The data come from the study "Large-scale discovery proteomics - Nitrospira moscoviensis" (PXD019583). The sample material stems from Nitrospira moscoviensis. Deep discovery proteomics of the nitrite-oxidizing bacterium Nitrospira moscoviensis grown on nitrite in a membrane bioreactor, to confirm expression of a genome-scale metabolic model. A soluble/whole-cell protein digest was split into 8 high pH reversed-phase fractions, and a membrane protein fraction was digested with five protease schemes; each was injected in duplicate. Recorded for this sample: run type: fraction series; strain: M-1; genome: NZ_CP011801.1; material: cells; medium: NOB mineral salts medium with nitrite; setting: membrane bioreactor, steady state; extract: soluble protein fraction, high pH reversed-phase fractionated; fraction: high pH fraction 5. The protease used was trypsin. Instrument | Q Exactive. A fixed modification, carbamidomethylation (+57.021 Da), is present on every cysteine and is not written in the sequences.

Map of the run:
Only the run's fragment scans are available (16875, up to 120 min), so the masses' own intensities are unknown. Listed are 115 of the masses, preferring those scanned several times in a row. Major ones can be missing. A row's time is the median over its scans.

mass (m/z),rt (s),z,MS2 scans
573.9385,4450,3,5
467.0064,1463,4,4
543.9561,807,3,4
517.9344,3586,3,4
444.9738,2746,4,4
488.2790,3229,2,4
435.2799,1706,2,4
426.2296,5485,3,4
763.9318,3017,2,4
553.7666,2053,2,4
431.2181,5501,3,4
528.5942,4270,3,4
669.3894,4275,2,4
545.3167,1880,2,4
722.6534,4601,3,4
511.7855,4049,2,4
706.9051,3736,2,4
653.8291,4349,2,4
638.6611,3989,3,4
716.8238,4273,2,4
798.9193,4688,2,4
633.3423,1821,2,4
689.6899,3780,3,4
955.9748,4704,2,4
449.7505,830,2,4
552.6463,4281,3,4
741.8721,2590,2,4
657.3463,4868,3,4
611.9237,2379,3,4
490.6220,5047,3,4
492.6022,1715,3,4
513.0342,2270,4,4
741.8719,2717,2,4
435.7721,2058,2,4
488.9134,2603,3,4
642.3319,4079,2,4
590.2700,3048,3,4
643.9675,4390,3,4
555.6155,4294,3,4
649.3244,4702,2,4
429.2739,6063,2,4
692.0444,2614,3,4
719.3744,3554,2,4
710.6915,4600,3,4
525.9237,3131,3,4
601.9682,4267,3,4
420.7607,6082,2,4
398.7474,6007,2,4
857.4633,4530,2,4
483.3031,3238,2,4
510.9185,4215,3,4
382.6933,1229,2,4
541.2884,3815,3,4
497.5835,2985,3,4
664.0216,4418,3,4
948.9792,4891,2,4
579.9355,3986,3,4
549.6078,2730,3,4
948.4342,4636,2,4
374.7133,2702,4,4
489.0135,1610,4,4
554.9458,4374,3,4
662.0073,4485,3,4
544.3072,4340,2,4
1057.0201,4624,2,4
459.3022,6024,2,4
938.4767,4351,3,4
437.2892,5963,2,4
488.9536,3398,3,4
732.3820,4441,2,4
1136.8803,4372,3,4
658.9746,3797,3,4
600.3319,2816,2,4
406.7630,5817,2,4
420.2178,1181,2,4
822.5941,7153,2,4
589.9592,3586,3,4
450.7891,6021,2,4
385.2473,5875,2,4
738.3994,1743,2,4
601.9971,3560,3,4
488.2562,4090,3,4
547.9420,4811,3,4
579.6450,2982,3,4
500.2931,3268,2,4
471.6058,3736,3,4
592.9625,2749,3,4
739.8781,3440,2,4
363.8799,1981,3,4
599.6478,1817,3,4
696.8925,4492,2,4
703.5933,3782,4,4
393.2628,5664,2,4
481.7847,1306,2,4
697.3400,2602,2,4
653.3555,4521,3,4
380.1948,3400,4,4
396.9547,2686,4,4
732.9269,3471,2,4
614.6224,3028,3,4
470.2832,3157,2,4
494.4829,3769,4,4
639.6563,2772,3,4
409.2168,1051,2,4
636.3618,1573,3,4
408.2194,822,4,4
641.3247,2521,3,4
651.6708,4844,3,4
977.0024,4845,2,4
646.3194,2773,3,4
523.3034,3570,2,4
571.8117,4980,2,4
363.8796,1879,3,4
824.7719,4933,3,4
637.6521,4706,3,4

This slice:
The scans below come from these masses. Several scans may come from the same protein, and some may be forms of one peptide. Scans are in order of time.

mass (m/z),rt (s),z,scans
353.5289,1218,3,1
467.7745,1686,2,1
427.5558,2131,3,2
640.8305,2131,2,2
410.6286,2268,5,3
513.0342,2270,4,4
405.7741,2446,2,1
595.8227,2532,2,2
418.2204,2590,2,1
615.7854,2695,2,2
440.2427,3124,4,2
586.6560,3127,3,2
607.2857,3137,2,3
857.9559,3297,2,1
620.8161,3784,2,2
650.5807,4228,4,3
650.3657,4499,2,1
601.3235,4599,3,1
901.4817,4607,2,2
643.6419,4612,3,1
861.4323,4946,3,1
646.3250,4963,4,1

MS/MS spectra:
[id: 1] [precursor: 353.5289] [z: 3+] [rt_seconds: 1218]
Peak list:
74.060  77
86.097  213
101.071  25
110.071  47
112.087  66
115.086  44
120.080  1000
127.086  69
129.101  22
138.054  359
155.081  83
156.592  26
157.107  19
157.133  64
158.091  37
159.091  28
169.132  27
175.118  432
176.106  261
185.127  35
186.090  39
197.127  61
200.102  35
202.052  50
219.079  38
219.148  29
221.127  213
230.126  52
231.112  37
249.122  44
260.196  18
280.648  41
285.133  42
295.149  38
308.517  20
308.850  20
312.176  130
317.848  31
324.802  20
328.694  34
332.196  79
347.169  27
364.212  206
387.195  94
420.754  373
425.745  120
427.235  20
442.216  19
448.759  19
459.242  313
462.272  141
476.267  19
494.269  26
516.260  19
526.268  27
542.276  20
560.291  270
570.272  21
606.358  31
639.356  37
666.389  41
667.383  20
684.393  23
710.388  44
Interpretation: AM(ox)LALRPDR
Probability correct: 0.99
Source protein: Aconitate hydratase A (acnA, A0A0K2G845)
Identified fragments: 86.10 -> Imm-L/I, 112.09 -> Imm-R-NH3, 155.08 -> b2-CH4SO, 157.11 -> y1-H2O, 158.09 -> y1-NH3, 175.12 -> y1, 219.08 -> b2, 328.69 -> y5(2+), 332.20 -> precursor-CH4SO(3+), 364.21 -> y6(2+), 387.20 -> y3, 420.75 -> y7(2+), 462.27 -> y8-CH4SO(2+), 494.27 -> y8(2+), 526.27 -> y4-NH3, 639.36 -> y5-NH3, 710.39 -> y6-NH3

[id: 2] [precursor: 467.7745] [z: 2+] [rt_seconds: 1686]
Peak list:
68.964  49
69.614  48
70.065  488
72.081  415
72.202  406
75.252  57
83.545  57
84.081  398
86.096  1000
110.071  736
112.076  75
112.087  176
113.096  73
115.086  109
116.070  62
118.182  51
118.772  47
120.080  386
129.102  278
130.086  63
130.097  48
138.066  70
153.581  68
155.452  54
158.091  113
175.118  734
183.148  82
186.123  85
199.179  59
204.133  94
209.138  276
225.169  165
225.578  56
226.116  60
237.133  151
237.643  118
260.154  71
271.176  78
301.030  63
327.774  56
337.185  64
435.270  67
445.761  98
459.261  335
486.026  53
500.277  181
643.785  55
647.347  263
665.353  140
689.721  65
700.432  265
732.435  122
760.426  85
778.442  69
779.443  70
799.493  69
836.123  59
Interpretation: RITEFIR
Probability correct: 0.98
Source protein: Serine aminopeptidase S33 domain-containing protein (NITMOv2_4550, A0A0K2GJ96)
Identified fragments: 86.10 -> Imm-L/I, 112.09 -> Imm-R-NH3, 120.08 -> Imm-F, 158.09 -> y1-NH3, 175.12 -> y1, 271.18 -> y2-NH3, 435.27 -> y3, 459.26 -> precursor-NH3(2+), 500.28 -> b4, 647.35 -> b5, 665.35 -> y5, 732.44 -> a6, 760.43 -> b6, 778.44 -> y6, 779.44 -> y6 13C

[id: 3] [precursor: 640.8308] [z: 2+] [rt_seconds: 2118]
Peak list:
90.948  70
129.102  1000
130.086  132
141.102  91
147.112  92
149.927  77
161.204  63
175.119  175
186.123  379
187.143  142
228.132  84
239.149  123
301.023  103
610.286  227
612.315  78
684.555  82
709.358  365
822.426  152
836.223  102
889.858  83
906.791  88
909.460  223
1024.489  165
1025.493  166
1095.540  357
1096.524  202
Interpretation: GKADSIVSSFNR
Probability correct: 0.99
Source protein: Aconitate hydratase A (acnA, A0A0K2G845)
Identified fragments: 175.12 -> y1, 186.12 -> b2, 239.15 -> b3-H2O, 610.29 -> y5, 612.32 -> y11(2+), 709.36 -> y6, 822.43 -> y7, 909.46 -> y8, 1024.49 -> y9, 1025.49 -> y9 13C, 1095.54 -> y10

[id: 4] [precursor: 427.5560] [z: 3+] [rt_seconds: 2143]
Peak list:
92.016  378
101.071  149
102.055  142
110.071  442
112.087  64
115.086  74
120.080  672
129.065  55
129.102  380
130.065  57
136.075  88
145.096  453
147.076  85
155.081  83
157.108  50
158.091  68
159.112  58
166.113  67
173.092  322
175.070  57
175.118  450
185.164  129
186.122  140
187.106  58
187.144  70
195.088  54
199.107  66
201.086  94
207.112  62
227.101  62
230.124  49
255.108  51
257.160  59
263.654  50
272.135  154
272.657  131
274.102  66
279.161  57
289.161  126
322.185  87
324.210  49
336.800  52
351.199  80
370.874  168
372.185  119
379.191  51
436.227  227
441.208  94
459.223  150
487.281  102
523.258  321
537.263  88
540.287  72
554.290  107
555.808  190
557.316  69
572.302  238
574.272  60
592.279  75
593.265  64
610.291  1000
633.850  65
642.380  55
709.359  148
The same neutral mass as scan 3, in a different charge state and at about the same time. The peaks in common include scan 3's b2, y1, y5 and y6.
Interpretation: GKADSIVSSFNR
Probability correct: 0.99
Source protein: Aconitate hydratase A (acnA, A0A0K2G845)
Identified fragments: 112.09 -> Imm-R-NH3, 120.08 -> b3-H2O(2+), 147.08 -> int(SS-CO), 157.11 -> y1-H2O, 158.09 -> y1-NH3, 159.11 -> int(VS-CO), 175.07 -> int(SS), 175.12 -> y1, 186.12 -> b2, 187.11 -> int(VS), 257.16 -> b3, 272.14 -> y2-NH3, 274.10 -> int(ADS), 289.16 -> y2, 372.19 -> b4, 436.23 -> y3, 441.21 -> b5-H2O, 459.22 -> b5, 523.26 -> y4, 554.29 -> b6-H2O, 572.30 -> b6, 592.28 -> y5-H2O, 593.27 -> y5-NH3, 610.29 -> y5, 709.36 -> y6

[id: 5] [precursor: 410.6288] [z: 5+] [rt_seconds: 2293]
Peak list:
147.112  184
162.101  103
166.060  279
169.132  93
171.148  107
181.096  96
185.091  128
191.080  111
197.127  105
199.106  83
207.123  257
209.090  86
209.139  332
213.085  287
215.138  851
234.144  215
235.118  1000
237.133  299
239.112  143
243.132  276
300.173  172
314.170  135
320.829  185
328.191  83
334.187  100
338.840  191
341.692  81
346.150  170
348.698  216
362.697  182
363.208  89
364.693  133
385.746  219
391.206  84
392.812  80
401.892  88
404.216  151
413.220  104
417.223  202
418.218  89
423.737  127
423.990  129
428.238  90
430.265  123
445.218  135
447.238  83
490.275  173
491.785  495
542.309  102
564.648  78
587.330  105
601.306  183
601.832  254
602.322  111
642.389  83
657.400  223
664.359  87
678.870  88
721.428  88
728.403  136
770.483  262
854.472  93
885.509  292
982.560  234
Interpretation: LEPHVVGPHTPDLARPVSK
Probability correct: 0.99
Source protein: Aconitate hydratase A (acnA, A0A0K2G845)
Identified fragments: 147.11 -> y1, 207.12 -> y4-NH3(2+), 215.14 -> a2, 234.14 -> y2, 243.13 -> b2, 328.19 -> y9(3+), 334.19 -> int(PHV), 385.75 -> y7(2+), 391.21 -> int(VGPH), 430.27 -> y4, 490.28 -> int(PHVVG), 491.79 -> y9(2+), 542.31 -> y10(2+), 587.33 -> int(PHVVGP), 601.83 -> y11-H2O(2+), 602.32 -> y11-NH3(2+), 657.40 -> y6, 678.87 -> y13-H2O(2+), 728.40 -> y14-H2O(2+), 770.48 -> y7, 885.51 -> y8, 982.56 -> y9

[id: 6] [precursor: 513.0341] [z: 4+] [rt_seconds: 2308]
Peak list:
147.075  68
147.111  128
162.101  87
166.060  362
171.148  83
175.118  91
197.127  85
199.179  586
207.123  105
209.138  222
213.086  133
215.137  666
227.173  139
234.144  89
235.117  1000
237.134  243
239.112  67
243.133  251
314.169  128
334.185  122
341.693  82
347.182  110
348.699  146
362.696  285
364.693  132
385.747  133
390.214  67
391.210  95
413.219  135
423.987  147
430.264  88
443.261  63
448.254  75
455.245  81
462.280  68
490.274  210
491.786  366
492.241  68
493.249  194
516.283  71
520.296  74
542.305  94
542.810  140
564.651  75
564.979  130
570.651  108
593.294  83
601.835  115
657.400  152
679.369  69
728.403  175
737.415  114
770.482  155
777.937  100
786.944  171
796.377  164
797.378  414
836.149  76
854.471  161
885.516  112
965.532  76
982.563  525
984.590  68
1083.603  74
The same neutral mass as scan 5, at another charge and at about the same time. The peaks in common include scan 5's y4, y6, y7, y7(2+), y8, y9, y9(2+) and y10(2+).
Interpretation: LEPHVVGPHTPDLARPVSK
Probability correct: 0.99
Source protein: Aconitate hydratase A (acnA, A0A0K2G845)
Identified fragments: 147.11 -> y1, 207.12 -> y4-NH3(2+), 215.14 -> a2, 234.14 -> y2, 243.13 -> b2, 334.19 -> int(PHV), 385.75 -> y7(2+), 391.21 -> int(VGPH), 430.26 -> y4, 443.26 -> y8(2+), 490.27 -> int(PHVVG), 491.79 -> y9(2+), 542.31 -> y10(2+), 570.65 -> y16(3+), 601.84 -> y11-H2O(2+), 657.40 -> y6, 679.37 -> y13-NH3(2+), 728.40 -> y14-H2O(2+), 737.42 -> y14(2+), 770.48 -> y7, 777.94 -> y15-H2O(2+), 786.94 -> y15(2+), 885.52 -> y8, 965.53 -> y9-NH3, 982.56 -> y9, 1083.60 -> y10

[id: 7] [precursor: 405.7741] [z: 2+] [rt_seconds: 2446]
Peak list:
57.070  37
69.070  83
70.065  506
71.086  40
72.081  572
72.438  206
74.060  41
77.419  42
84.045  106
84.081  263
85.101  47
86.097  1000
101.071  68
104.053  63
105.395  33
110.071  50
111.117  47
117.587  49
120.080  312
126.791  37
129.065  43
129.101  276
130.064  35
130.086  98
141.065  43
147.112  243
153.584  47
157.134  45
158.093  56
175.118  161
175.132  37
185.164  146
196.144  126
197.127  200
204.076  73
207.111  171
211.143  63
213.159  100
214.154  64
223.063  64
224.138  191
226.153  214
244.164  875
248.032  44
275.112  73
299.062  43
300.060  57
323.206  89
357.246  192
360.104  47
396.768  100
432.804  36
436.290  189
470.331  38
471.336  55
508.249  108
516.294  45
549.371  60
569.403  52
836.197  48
Interpretation: QLVILPK
Probability correct: 0.99
Source protein: Putative Ferredoxin reductase (NITMOv2_4316, A0A0K2GJ76)
Identified fragments: 70.07 -> Imm-P, 72.08 -> Imm-V, 84.05 -> Imm-Q-NH3, 84.08 -> Imm-K-NH3, 86.10 -> Imm-L/I, 101.07 -> a1, 129.10 -> y1-H2O, 130.09 -> y1-NH3, 147.11 -> y1, 185.16 -> int(LV-CO), 211.14 -> int(LP), 213.16 -> int(LV), 214.15 -> a2, 224.14 -> b2-H2O, 226.15 -> y2-H2O, 244.16 -> y2, 323.21 -> b3-H2O, 357.25 -> y3, 396.77 -> precursor-H2O(2+), 436.29 -> b4-H2O, 470.33 -> y4, 549.37 -> b5-H2O, 569.40 -> y5

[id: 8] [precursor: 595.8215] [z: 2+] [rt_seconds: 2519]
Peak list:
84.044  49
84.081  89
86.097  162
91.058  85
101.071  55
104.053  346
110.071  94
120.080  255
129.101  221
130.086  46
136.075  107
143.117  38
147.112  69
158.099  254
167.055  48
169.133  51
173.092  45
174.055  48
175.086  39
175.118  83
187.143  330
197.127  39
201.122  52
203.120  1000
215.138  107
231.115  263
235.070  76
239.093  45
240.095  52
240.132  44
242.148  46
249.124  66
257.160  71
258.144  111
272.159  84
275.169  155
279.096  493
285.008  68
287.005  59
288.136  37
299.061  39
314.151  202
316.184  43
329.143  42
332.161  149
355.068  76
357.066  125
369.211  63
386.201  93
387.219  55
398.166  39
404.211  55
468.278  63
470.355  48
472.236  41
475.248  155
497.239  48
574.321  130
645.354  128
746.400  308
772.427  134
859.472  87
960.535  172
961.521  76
Interpretation: MVTITAVAEQK
Probability correct: 0.99
Source protein: Iron-sulfur cluster insertion protein ErpA 2 (erpA, A0A0K2GHP6)
Identified fragments: 84.04 -> Imm-E-H2O, 84.08 -> Imm-K-NH3, 86.10 -> Imm-L/I, 101.07 -> Imm-Q, 104.05 -> Imm-M, 129.10 -> y1-H2O, 130.09 -> y1-NH3, 147.11 -> y1, 173.09 -> int(TA), 187.14 -> int(TI-CO), 197.13 -> int(TI-H2O), 201.12 -> int(VT), 203.12 -> a2, 215.14 -> int(TI), 231.12 -> b2, 242.15 -> int(AVA), 257.16 -> y2-H2O, 258.14 -> y2-NH3, 272.16 -> int(TAV), 275.17 -> y2, 314.15 -> b3-H2O, 316.18 -> int(TIT), 329.14 -> int(AEQ), 332.16 -> b3, 386.20 -> y3-H2O, 387.22 -> int(TITA), 404.21 -> y3, 475.25 -> y4, 574.32 -> y5, 645.35 -> y6, 746.40 -> y7, 960.54 -> y9

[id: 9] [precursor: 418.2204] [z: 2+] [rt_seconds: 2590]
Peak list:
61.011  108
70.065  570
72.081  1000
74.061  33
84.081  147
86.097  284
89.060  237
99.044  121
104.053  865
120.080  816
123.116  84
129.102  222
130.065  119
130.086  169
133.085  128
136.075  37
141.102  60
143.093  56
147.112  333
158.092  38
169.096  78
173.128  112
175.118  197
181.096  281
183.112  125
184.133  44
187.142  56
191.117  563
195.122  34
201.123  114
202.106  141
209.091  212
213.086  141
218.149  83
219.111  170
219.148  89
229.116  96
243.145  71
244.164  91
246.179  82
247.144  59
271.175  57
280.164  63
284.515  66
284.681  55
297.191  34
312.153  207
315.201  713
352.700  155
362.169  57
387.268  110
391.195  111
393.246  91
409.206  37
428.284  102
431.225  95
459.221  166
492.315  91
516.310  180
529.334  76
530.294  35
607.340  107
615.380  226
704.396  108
Interpretation: MPDVFVK
Probability correct: 0.99
Source protein: Aconitate hydratase A (acnA, A0A0K2G845)
Identified fragments: 70.07 -> Imm-P, 72.08 -> Imm-V, 84.08 -> Imm-K-NH3, 104.05 -> Imm-M, 120.08 -> Imm-F, 129.10 -> y1-H2O, 130.09 -> y1-NH3, 147.11 -> y1, 246.18 -> y2, 312.15 -> int(PDV), 352.70 -> y6(2+), 362.17 -> int(DVF), 393.25 -> y3, 459.22 -> int(PDVF), 492.32 -> y4, 607.34 -> y5, 704.40 -> y6

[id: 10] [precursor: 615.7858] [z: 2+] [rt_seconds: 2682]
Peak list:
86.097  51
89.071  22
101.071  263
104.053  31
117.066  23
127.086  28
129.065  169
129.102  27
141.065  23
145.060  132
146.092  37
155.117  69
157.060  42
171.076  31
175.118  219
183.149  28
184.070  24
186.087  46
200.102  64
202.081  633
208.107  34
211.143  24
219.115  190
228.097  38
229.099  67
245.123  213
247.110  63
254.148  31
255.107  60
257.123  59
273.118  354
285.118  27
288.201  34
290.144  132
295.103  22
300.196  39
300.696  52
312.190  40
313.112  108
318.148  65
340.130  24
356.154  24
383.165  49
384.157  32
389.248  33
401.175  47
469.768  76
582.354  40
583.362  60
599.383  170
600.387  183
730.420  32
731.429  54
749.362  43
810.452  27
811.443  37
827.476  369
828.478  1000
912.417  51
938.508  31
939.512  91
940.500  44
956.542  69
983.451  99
Interpretation: M(ox)VAYMNITDR selected as M+1
Probability correct: 0.99
Source protein: Aconitate hydratase A (acnA, A0A0K2G845)
Identified fragments: 86.10 -> Imm-L/I, 104.05 -> Imm-M, 175.12 -> y1, 219.12 -> a2, 229.10 -> b2-H2O, 247.11 -> b2, 254.15 -> b3-CH4SO, 273.12 -> y2-NH3, 290.14 -> y2, 318.15 -> b3, 749.36 -> y6, 912.42 -> y7, 983.45 -> y8

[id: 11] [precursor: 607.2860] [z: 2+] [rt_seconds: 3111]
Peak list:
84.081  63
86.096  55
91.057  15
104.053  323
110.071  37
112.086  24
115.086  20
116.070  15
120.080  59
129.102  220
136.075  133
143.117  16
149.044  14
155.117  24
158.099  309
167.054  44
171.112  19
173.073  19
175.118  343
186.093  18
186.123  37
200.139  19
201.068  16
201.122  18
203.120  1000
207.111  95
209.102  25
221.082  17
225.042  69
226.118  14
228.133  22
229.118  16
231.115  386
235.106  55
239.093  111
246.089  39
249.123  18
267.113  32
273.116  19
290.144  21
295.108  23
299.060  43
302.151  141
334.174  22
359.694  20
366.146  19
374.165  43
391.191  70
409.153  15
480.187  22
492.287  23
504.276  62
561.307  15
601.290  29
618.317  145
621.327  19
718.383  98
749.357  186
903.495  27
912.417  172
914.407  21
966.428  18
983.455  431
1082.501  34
Interpretation: MVAYMNITDR
Probability correct: 0.99
Source protein: Aconitate hydratase A (acnA, A0A0K2G845)
Identified fragments: 86.10 -> Imm-L/I, 104.05 -> Imm-M, 112.09 -> Imm-R-NH3, 136.08 -> Imm-Y, 143.12 -> int(VA-CO), 171.11 -> int(VA), 175.12 -> y1, 200.14 -> int(NI-CO), 203.12 -> a2, 207.11 -> int(AY-CO), 228.13 -> int(NI), 231.12 -> b2, 235.11 -> int(AY), 246.09 -> int(MN), 267.11 -> int(YM-CO), 273.12 -> y2-NH3, 290.14 -> y2, 295.11 -> int(YM), 302.15 -> b3, 334.17 -> int(VAY), 366.15 -> int(AYM), 374.17 -> y3-NH3, 391.19 -> y3, 409.15 -> int(YMN), 480.19 -> int(AYMN), 504.28 -> y4, 601.29 -> y5-NH3, 618.32 -> y5, 749.36 -> y6, 912.42 -> y7, 966.43 -> y8-NH3, 983.46 -> y8

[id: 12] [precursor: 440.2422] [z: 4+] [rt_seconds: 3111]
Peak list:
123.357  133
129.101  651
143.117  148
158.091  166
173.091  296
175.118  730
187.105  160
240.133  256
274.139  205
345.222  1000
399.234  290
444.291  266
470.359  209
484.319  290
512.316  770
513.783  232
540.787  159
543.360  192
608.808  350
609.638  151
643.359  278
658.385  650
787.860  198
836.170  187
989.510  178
Interpretation: IRELMAEEKDVVGLR
Probability correct: 0.99
Source protein: Iron-sulfur cluster insertion protein ErpA 2 (erpA, A0A0K2GHP6)
Identified fragments: 158.09 -> y1-NH3, 175.12 -> y1, 345.22 -> y3, 399.23 -> b3, 444.29 -> y4, 484.32 -> a4, 512.32 -> b4, 513.78 -> y9-H2O(2+), 543.36 -> y5, 643.36 -> b5, 658.39 -> y6

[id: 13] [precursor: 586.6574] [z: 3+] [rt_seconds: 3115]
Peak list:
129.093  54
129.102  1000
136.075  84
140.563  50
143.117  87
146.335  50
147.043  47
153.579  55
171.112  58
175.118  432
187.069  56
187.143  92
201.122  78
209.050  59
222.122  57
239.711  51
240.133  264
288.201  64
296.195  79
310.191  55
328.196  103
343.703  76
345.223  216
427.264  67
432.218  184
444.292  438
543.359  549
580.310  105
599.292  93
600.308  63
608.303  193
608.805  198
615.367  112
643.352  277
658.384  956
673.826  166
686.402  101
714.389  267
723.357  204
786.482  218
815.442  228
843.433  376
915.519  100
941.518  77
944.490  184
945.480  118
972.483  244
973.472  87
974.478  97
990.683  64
The same neutral mass as scan 12, at another charge and at about the same time. Recurring here: that scan's b5, y1, y3, y4, y5 and y6.
Interpretation: IRELMAEEKDVVGLR
Probability correct: 0.99
Source protein: Iron-sulfur cluster insertion protein ErpA 2 (erpA, A0A0K2GHP6)
Identified fragments: 143.12 -> int(GL-CO), 171.11 -> int(GL), 175.12 -> y1, 288.20 -> y2, 328.20 -> y3-NH3, 345.22 -> y3, 427.26 -> y4-NH3, 444.29 -> y4, 543.36 -> y5, 599.29 -> b10-H2O(2+), 608.30 -> b10(2+), 608.81 -> b10(2+) 13C, 615.37 -> a5, 643.35 -> b5, 658.38 -> y6, 686.40 -> a6, 714.39 -> b6, 786.48 -> y7, 815.44 -> a7, 843.43 -> b7, 915.52 -> y8, 944.49 -> a8, 972.48 -> b8

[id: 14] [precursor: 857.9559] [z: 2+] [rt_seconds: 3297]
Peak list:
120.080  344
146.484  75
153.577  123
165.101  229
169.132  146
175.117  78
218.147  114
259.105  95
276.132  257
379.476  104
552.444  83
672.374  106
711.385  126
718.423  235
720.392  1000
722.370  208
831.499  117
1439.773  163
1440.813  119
Interpretation: FQPPVGEELPAKGFAK
Probability correct: 0.90
Source protein: Aconitate hydratase A (acnA, A0A0K2G845)
Identified fragments: 120.08 -> Imm-F, 218.15 -> y2, 259.11 -> b2-NH3, 276.13 -> b2, 711.39 -> y14-H2O(2+), 718.42 -> y7, 720.39 -> y14(2+), 831.50 -> y8, 1439.77 -> y14

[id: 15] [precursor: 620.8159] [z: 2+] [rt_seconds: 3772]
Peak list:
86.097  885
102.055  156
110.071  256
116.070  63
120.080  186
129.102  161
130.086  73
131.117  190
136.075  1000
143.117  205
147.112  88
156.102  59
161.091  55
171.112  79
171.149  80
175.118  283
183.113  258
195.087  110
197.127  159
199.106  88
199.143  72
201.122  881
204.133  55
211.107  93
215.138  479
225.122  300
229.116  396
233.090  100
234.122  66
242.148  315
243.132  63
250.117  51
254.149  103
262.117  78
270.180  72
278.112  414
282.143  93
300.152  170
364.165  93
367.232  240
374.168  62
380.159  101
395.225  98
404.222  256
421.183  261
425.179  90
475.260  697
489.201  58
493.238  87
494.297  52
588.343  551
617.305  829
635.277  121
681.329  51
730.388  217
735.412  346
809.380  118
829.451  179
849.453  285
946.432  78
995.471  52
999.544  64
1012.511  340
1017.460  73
Interpretation: EVYNFLASAAR
Probability correct: 0.99
Source protein: Aconitate hydratase A (acnA, A0A0K2G845)
Identified fragments: 86.10 -> Imm-L/I, 102.06 -> a1, 120.08 -> Imm-F, 136.08 -> Imm-Y, 175.12 -> y1, 201.12 -> a2, 211.11 -> b2-H2O, 229.12 -> b2, 234.12 -> int(NF-CO), 250.12 -> int(YN-CO), 262.12 -> int(NF), 278.11 -> int(YN), 374.17 -> b3-H2O, 404.22 -> y4, 425.18 -> int(YNF), 475.26 -> y5, 588.34 -> y6, 635.28 -> b5-H2O, 735.41 -> y7, 849.45 -> y8, 995.47 -> b9, 1012.51 -> y9
Probable second peptide in the scan: EIGIVLPVGCGK (2+, m/z 621.35): 147.11 -> y1, 204.13 -> y2, 243.13 -> b2, 300.15 -> b3, 364.17 -> y3, 421.18 -> y4, 617.31 -> y6, 730.39 -> y7, 829.45 -> y8

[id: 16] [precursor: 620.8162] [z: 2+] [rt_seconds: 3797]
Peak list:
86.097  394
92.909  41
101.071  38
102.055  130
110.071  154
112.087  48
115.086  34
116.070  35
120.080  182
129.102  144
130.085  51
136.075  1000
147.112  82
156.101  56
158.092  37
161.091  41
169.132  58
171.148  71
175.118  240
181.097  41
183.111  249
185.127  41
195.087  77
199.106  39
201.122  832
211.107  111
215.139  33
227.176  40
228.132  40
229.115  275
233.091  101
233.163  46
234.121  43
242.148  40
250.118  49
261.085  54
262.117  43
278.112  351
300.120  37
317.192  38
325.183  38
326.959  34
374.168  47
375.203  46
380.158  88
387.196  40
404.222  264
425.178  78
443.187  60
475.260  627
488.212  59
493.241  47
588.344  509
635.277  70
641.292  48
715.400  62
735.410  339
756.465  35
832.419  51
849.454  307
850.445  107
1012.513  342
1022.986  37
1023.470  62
Same precursor as scan 15 and at about the same time. The peaks in common include scan 15's b2, y1, y4, y5, y6, y7, y8 and y9.
Interpretation: EVYNFLASAAR
Probability correct: 0.99
Source protein: Aconitate hydratase A (acnA, A0A0K2G845)
Identified fragments: 86.10 -> Imm-L/I, 102.06 -> a1, 112.09 -> Imm-R-NH3, 120.08 -> Imm-F, 136.08 -> Imm-Y, 158.09 -> y1-NH3, 175.12 -> y1, 185.13 -> int(LA), 201.12 -> a2, 211.11 -> b2-H2O, 229.12 -> b2, 234.12 -> int(NF-CO), 250.12 -> int(YN-CO), 262.12 -> int(NF), 278.11 -> int(YN), 317.19 -> y3, 374.17 -> b3-H2O, 375.20 -> int(NFL), 387.20 -> y4-NH3, 404.22 -> y4, 425.18 -> int(YNF), 475.26 -> y5, 488.21 -> b4-H2O, 588.34 -> y6, 635.28 -> b5-H2O, 735.41 -> y7, 832.42 -> y8-NH3, 849.45 -> y8, 1012.51 -> y9

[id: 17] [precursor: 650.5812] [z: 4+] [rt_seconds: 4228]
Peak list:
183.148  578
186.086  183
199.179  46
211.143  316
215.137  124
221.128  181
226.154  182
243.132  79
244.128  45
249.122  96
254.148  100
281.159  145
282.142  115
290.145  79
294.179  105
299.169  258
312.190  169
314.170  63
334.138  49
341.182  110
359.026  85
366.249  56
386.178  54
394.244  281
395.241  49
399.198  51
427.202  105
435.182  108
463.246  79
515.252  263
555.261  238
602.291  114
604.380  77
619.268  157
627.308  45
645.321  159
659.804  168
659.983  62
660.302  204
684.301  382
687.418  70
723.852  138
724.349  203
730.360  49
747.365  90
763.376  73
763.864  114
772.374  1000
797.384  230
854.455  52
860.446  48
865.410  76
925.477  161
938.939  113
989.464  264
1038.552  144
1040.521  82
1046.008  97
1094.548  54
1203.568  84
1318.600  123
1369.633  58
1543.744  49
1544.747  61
Interpretation: QGILPLTFADPKDYDKIEQHDR
Probability correct: 0.99
Source protein: Aconitate hydratase A (acnA, A0A0K2G845)
Identified fragments: 183.15 -> int(LP-CO), 186.09 -> b2, 211.14 -> int(LP), 215.14 -> int(LT), 221.13 -> int(TF-CO), 226.15 -> int(PK), 243.13 -> int(IE), 244.13 -> int(KD), 249.12 -> int(TF), 281.16 -> b3-H2O, 282.14 -> b3-NH3, 290.15 -> y2, 294.18 -> int(PLT-H2O), 299.17 -> b3, 312.19 -> int(PLT), 334.14 -> y5-NH3(2+), 341.18 -> int(DPK), 394.24 -> b4-H2O, 399.20 -> y6(2+), 427.20 -> y3, 435.18 -> int(TFAD), 463.25 -> y7(2+), 515.25 -> y12(3+), 555.26 -> y4, 602.29 -> y9(2+), 604.38 -> b6-H2O, 619.27 -> int(PKDYD), 645.32 -> int(PLTFAD), 659.80 -> y10(2+), 659.98 -> y16(3+), 660.30 -> y10(2+) 13C, 684.30 -> y5, 723.85 -> y11(2+), 724.35 -> y11(2+) 13C, 747.37 -> int(PKDYDK), 763.38 -> y12-H2O(2+), 763.86 -> y12-NH3(2+), 772.37 -> y12(2+), 797.38 -> y6, 865.41 -> y14(2+), 925.48 -> y7, 938.94 -> y15(2+), 989.46 -> y16(2+), 1038.55 -> b10-H2O, 1040.52 -> y8, 1046.01 -> y17(2+), 1094.55 -> y18(2+), 1203.57 -> y9, 1318.60 -> y10, 1543.74 -> y12, 1544.75 -> y12 13C

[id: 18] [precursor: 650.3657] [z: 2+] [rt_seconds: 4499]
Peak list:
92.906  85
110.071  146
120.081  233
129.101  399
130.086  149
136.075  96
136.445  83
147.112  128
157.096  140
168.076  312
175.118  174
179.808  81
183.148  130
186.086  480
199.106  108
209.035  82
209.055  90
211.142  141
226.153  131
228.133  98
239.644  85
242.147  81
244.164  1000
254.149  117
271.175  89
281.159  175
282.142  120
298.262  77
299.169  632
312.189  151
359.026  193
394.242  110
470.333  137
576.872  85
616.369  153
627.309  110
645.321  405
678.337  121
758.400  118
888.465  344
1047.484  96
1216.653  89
Compared with scan 17, this peptide measures about 1299.58 Da lighter. Shared peaks include that scan's b2 and b3. Shifted by that mass: that scan's y12 to 244.16 (y2 here).
Interpretation: QGILPLTFADPK
Probability correct: 0.99
Source protein: Aconitate hydratase A (acnA, A0A0K2G845)
Identified fragments: 120.08 -> Imm-F, 129.10 -> y1-H2O, 130.09 -> y1-NH3, 147.11 -> y1, 168.08 -> b2-H2O, 183.15 -> int(LP-CO), 186.09 -> b2, 211.14 -> int(LP), 226.15 -> y2-H2O, 244.16 -> y2, 271.18 -> a3, 281.16 -> b3-H2O, 282.14 -> b3-NH3, 299.17 -> b3, 312.19 -> int(PLT), 394.24 -> b4-H2O, 645.32 -> int(PLTFAD), 678.34 -> y6, 888.47 -> y8

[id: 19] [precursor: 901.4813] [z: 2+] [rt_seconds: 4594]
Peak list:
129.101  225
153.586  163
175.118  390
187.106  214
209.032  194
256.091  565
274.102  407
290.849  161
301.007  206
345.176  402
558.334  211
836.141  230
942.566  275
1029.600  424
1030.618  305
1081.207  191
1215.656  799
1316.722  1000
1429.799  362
Interpretation: GTDVLTGESGLTIAQIAR
Probability correct: 0.90
Source protein: Aconitate hydratase A (acnA, A0A0K2G845)
Identified fragments: 175.12 -> y1, 256.09 -> b3-H2O, 274.10 -> b3, 558.33 -> y5, 942.57 -> y9, 1029.60 -> y10, 1215.66 -> y12, 1316.72 -> y13, 1429.80 -> y14

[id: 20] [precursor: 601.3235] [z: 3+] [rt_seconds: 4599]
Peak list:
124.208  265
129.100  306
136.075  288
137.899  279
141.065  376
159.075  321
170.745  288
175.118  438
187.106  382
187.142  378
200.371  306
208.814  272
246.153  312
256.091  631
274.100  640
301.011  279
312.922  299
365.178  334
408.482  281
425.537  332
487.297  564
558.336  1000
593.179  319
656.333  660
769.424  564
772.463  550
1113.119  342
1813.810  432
The same neutral mass as scan 19, in a different charge state and at about the same time. Recurring here: that scan's b3, y1 and y5.
Interpretation: GTDVLTGESGLTIAQIAR
Probability correct: 0.90
Source protein: Aconitate hydratase A (acnA, A0A0K2G845)
Identified fragments: 141.07 -> b2-H2O, 159.08 -> b2, 175.12 -> y1, 246.15 -> y2, 256.09 -> b3-H2O, 274.10 -> b3, 487.30 -> y4, 558.34 -> y5, 772.46 -> y7

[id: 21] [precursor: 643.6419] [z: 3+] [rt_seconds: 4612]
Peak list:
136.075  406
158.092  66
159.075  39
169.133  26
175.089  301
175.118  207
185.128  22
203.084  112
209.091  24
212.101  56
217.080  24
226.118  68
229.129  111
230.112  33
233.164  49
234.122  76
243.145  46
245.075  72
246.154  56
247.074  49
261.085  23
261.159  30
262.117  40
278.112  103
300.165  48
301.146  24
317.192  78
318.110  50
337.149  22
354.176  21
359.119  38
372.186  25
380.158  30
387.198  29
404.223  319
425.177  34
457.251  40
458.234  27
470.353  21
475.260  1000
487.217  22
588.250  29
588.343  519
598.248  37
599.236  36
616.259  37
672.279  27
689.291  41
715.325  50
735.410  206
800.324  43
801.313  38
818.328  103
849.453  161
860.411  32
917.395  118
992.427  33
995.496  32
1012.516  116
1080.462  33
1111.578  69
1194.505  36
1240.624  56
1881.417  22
Relative to scan 16, the neutral mass is about 688.29 Da heavier. The peaks in common include scan 16's y1, y3, y4, y5, y6, y7, y8 and y9. Shifted by that mass: that scan's b2 to 917.40 (b8 here).
Interpretation: AMDENKEVYNFLASAAR
Probability correct: 0.99
Source protein: Aconitate hydratase A (acnA, A0A0K2G845)
Identified fragments: 136.08 -> Imm-Y, 158.09 -> y1-NH3, 159.08 -> int(AS), 175.09 -> a2, 175.12 -> y1, 185.13 -> int(LA), 203.08 -> b2, 212.10 -> int(ASA-H2O), 217.08 -> int(DE-CO), 229.13 -> y2-NH3, 230.11 -> int(ASA), 233.16 -> int(FL-CO), 234.12 -> int(NF-CO), 243.15 -> int(NK), 245.08 -> int(DE), 246.15 -> y2, 247.07 -> int(MD), 261.16 -> int(FL), 262.12 -> int(NF), 278.11 -> int(YN), 300.17 -> y3-NH3, 317.19 -> y3, 318.11 -> b3, 354.18 -> int(ENK-H2O), 359.12 -> int(DEN), 372.19 -> int(ENK), 387.20 -> y4-NH3, 404.22 -> y4, 425.18 -> int(YNF), 457.25 -> y5-H2O, 458.23 -> y5-NH3, 475.26 -> y5, 588.34 -> y6, 689.29 -> b6, 735.41 -> y7, 800.32 -> b7-H2O, 818.33 -> b7, 849.45 -> y8, 917.40 -> b8, 995.50 -> y9-NH3, 1012.52 -> y9, 1080.46 -> b9, 1111.58 -> y10, 1194.51 -> b10, 1240.62 -> y11

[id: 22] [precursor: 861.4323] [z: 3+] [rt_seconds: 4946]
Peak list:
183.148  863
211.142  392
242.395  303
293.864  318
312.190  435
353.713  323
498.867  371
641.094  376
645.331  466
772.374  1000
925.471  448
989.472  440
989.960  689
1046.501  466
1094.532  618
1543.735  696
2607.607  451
Against scan 17, this peptide measures about 17.02 Da lighter. Recurring here: scan 17's y7, y12, y12(2+), y16(2+) and y18(2+).
Interpretation: (pyro)-QGILPLTFADPKDYDKIEQHDR
Probability correct: 0.60
Source protein: Aconitate hydratase A (acnA, A0A0K2G845), if the peptide is right
Identified fragments: 312.19 -> int(PLT), 772.37 -> y12(2+), 925.47 -> y7, 989.47 -> y16(2+), 1094.53 -> y18(2+), 1543.74 -> y12

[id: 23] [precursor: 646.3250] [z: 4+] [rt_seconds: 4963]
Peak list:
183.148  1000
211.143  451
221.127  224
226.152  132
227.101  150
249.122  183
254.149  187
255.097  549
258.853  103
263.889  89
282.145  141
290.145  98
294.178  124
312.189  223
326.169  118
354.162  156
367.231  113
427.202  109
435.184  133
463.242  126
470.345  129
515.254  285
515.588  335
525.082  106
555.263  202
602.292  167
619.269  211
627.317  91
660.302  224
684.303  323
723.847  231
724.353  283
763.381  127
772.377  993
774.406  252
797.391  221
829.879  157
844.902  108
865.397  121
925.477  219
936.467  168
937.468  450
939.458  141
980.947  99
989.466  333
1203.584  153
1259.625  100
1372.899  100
Relative to scan 17, this peptide measures about 17.02 Da lighter. Recurring here: that scan's y7(2+), y9, y9(2+), y11(2+), y12(2+), y12(3+), y14(2+) and y16(2+). Shifted by that mass: scan 17's b3 to 282.15.
Interpretation: (pyro)-QGILPLTFADPKDYDKIEQHDR
Probability correct: 0.99
Source protein: Aconitate hydratase A (acnA, A0A0K2G845)
Identified fragments: 254.15 -> a3, 282.15 -> b3, 290.15 -> y2, 294.18 -> int(PLT-H2O), 312.19 -> int(PLT), 427.20 -> y3, 435.18 -> int(TFAD), 463.24 -> y7(2+), 515.25 -> y12(3+), 515.59 -> y12(3+) 13C, 555.26 -> y4, 602.29 -> y9(2+), 619.27 -> int(PKDYD), 684.30 -> y5, 723.85 -> y11(2+), 724.35 -> y11(2+) 13C, 763.38 -> b14-NH3(2+), 772.38 -> y12(2+), 797.39 -> y6, 829.88 -> y13(2+), 865.40 -> y14(2+), 925.48 -> y7, 980.95 -> y16-NH3(2+), 989.47 -> y16(2+), 1203.58 -> y9

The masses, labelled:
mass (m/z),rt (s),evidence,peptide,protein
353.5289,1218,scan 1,AM(ox)LALRPDR,acnA
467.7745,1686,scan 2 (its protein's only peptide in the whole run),RITEFIR,Serine aminopeptidase S33 domain-containing protein (A0A0K2GJ96) (rests on one peptide)
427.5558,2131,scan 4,GKADSIVSSFNR,acnA
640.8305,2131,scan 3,GKADSIVSSFNR,acnA
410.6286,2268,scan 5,LEPHVVGPHTPDLARPVSK,acnA
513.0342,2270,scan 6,LEPHVVGPHTPDLARPVSK,acnA
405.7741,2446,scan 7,QLVILPK,Putative Ferredoxin reductase (A0A0K2GJ76)
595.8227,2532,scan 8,MVTITAVAEQK,erpA
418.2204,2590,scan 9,MPDVFVK,acnA
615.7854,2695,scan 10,M(ox)VAYMNITDR selected as M+1,acnA
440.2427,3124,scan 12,IRELMAEEKDVVGLR,erpA
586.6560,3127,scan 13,IRELMAEEKDVVGLR,erpA
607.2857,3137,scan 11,MVAYMNITDR,acnA
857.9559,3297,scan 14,FQPPVGEELPAKGFAK,acnA
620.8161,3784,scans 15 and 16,EVYNFLASAAR,acnA
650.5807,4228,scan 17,QGILPLTFADPKDYDKIEQHDR,acnA
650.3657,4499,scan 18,QGILPLTFADPK,acnA
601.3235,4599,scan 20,GTDVLTGESGLTIAQIAR,acnA
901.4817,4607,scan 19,GTDVLTGESGLTIAQIAR,acnA
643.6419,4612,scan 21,AMDENKEVYNFLASAAR,acnA
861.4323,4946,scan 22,(pyro)-QGILPLTFADPKDYDKIEQHDR (uncertain),"acnA, if the peptide is right"
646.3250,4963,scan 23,(pyro)-QGILPLTFADPKDYDKIEQHDR,acnA

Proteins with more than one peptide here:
- Scans 1, 3, 4, 5, 6, 9, 10, 11, 14, 15, 16, 17, 18, 19, 20, 21 and 23: 11 peptides of Aconitate hydratase A (acnA, A0A0K2G845). These scans cover residues 13-19, 52-60, 108-124, 268-277, 316-334, 434-445, 495-510, 603-620 and 674-695 of its 748 residues. Scan 22 may belong here too.
- Scans 8, 12 and 13: 2 peptides of Iron-sulfur cluster insertion protein ErpA 2 (erpA, A0A0K2GHP6). These scans cover residues 1-26 of its 106 residues.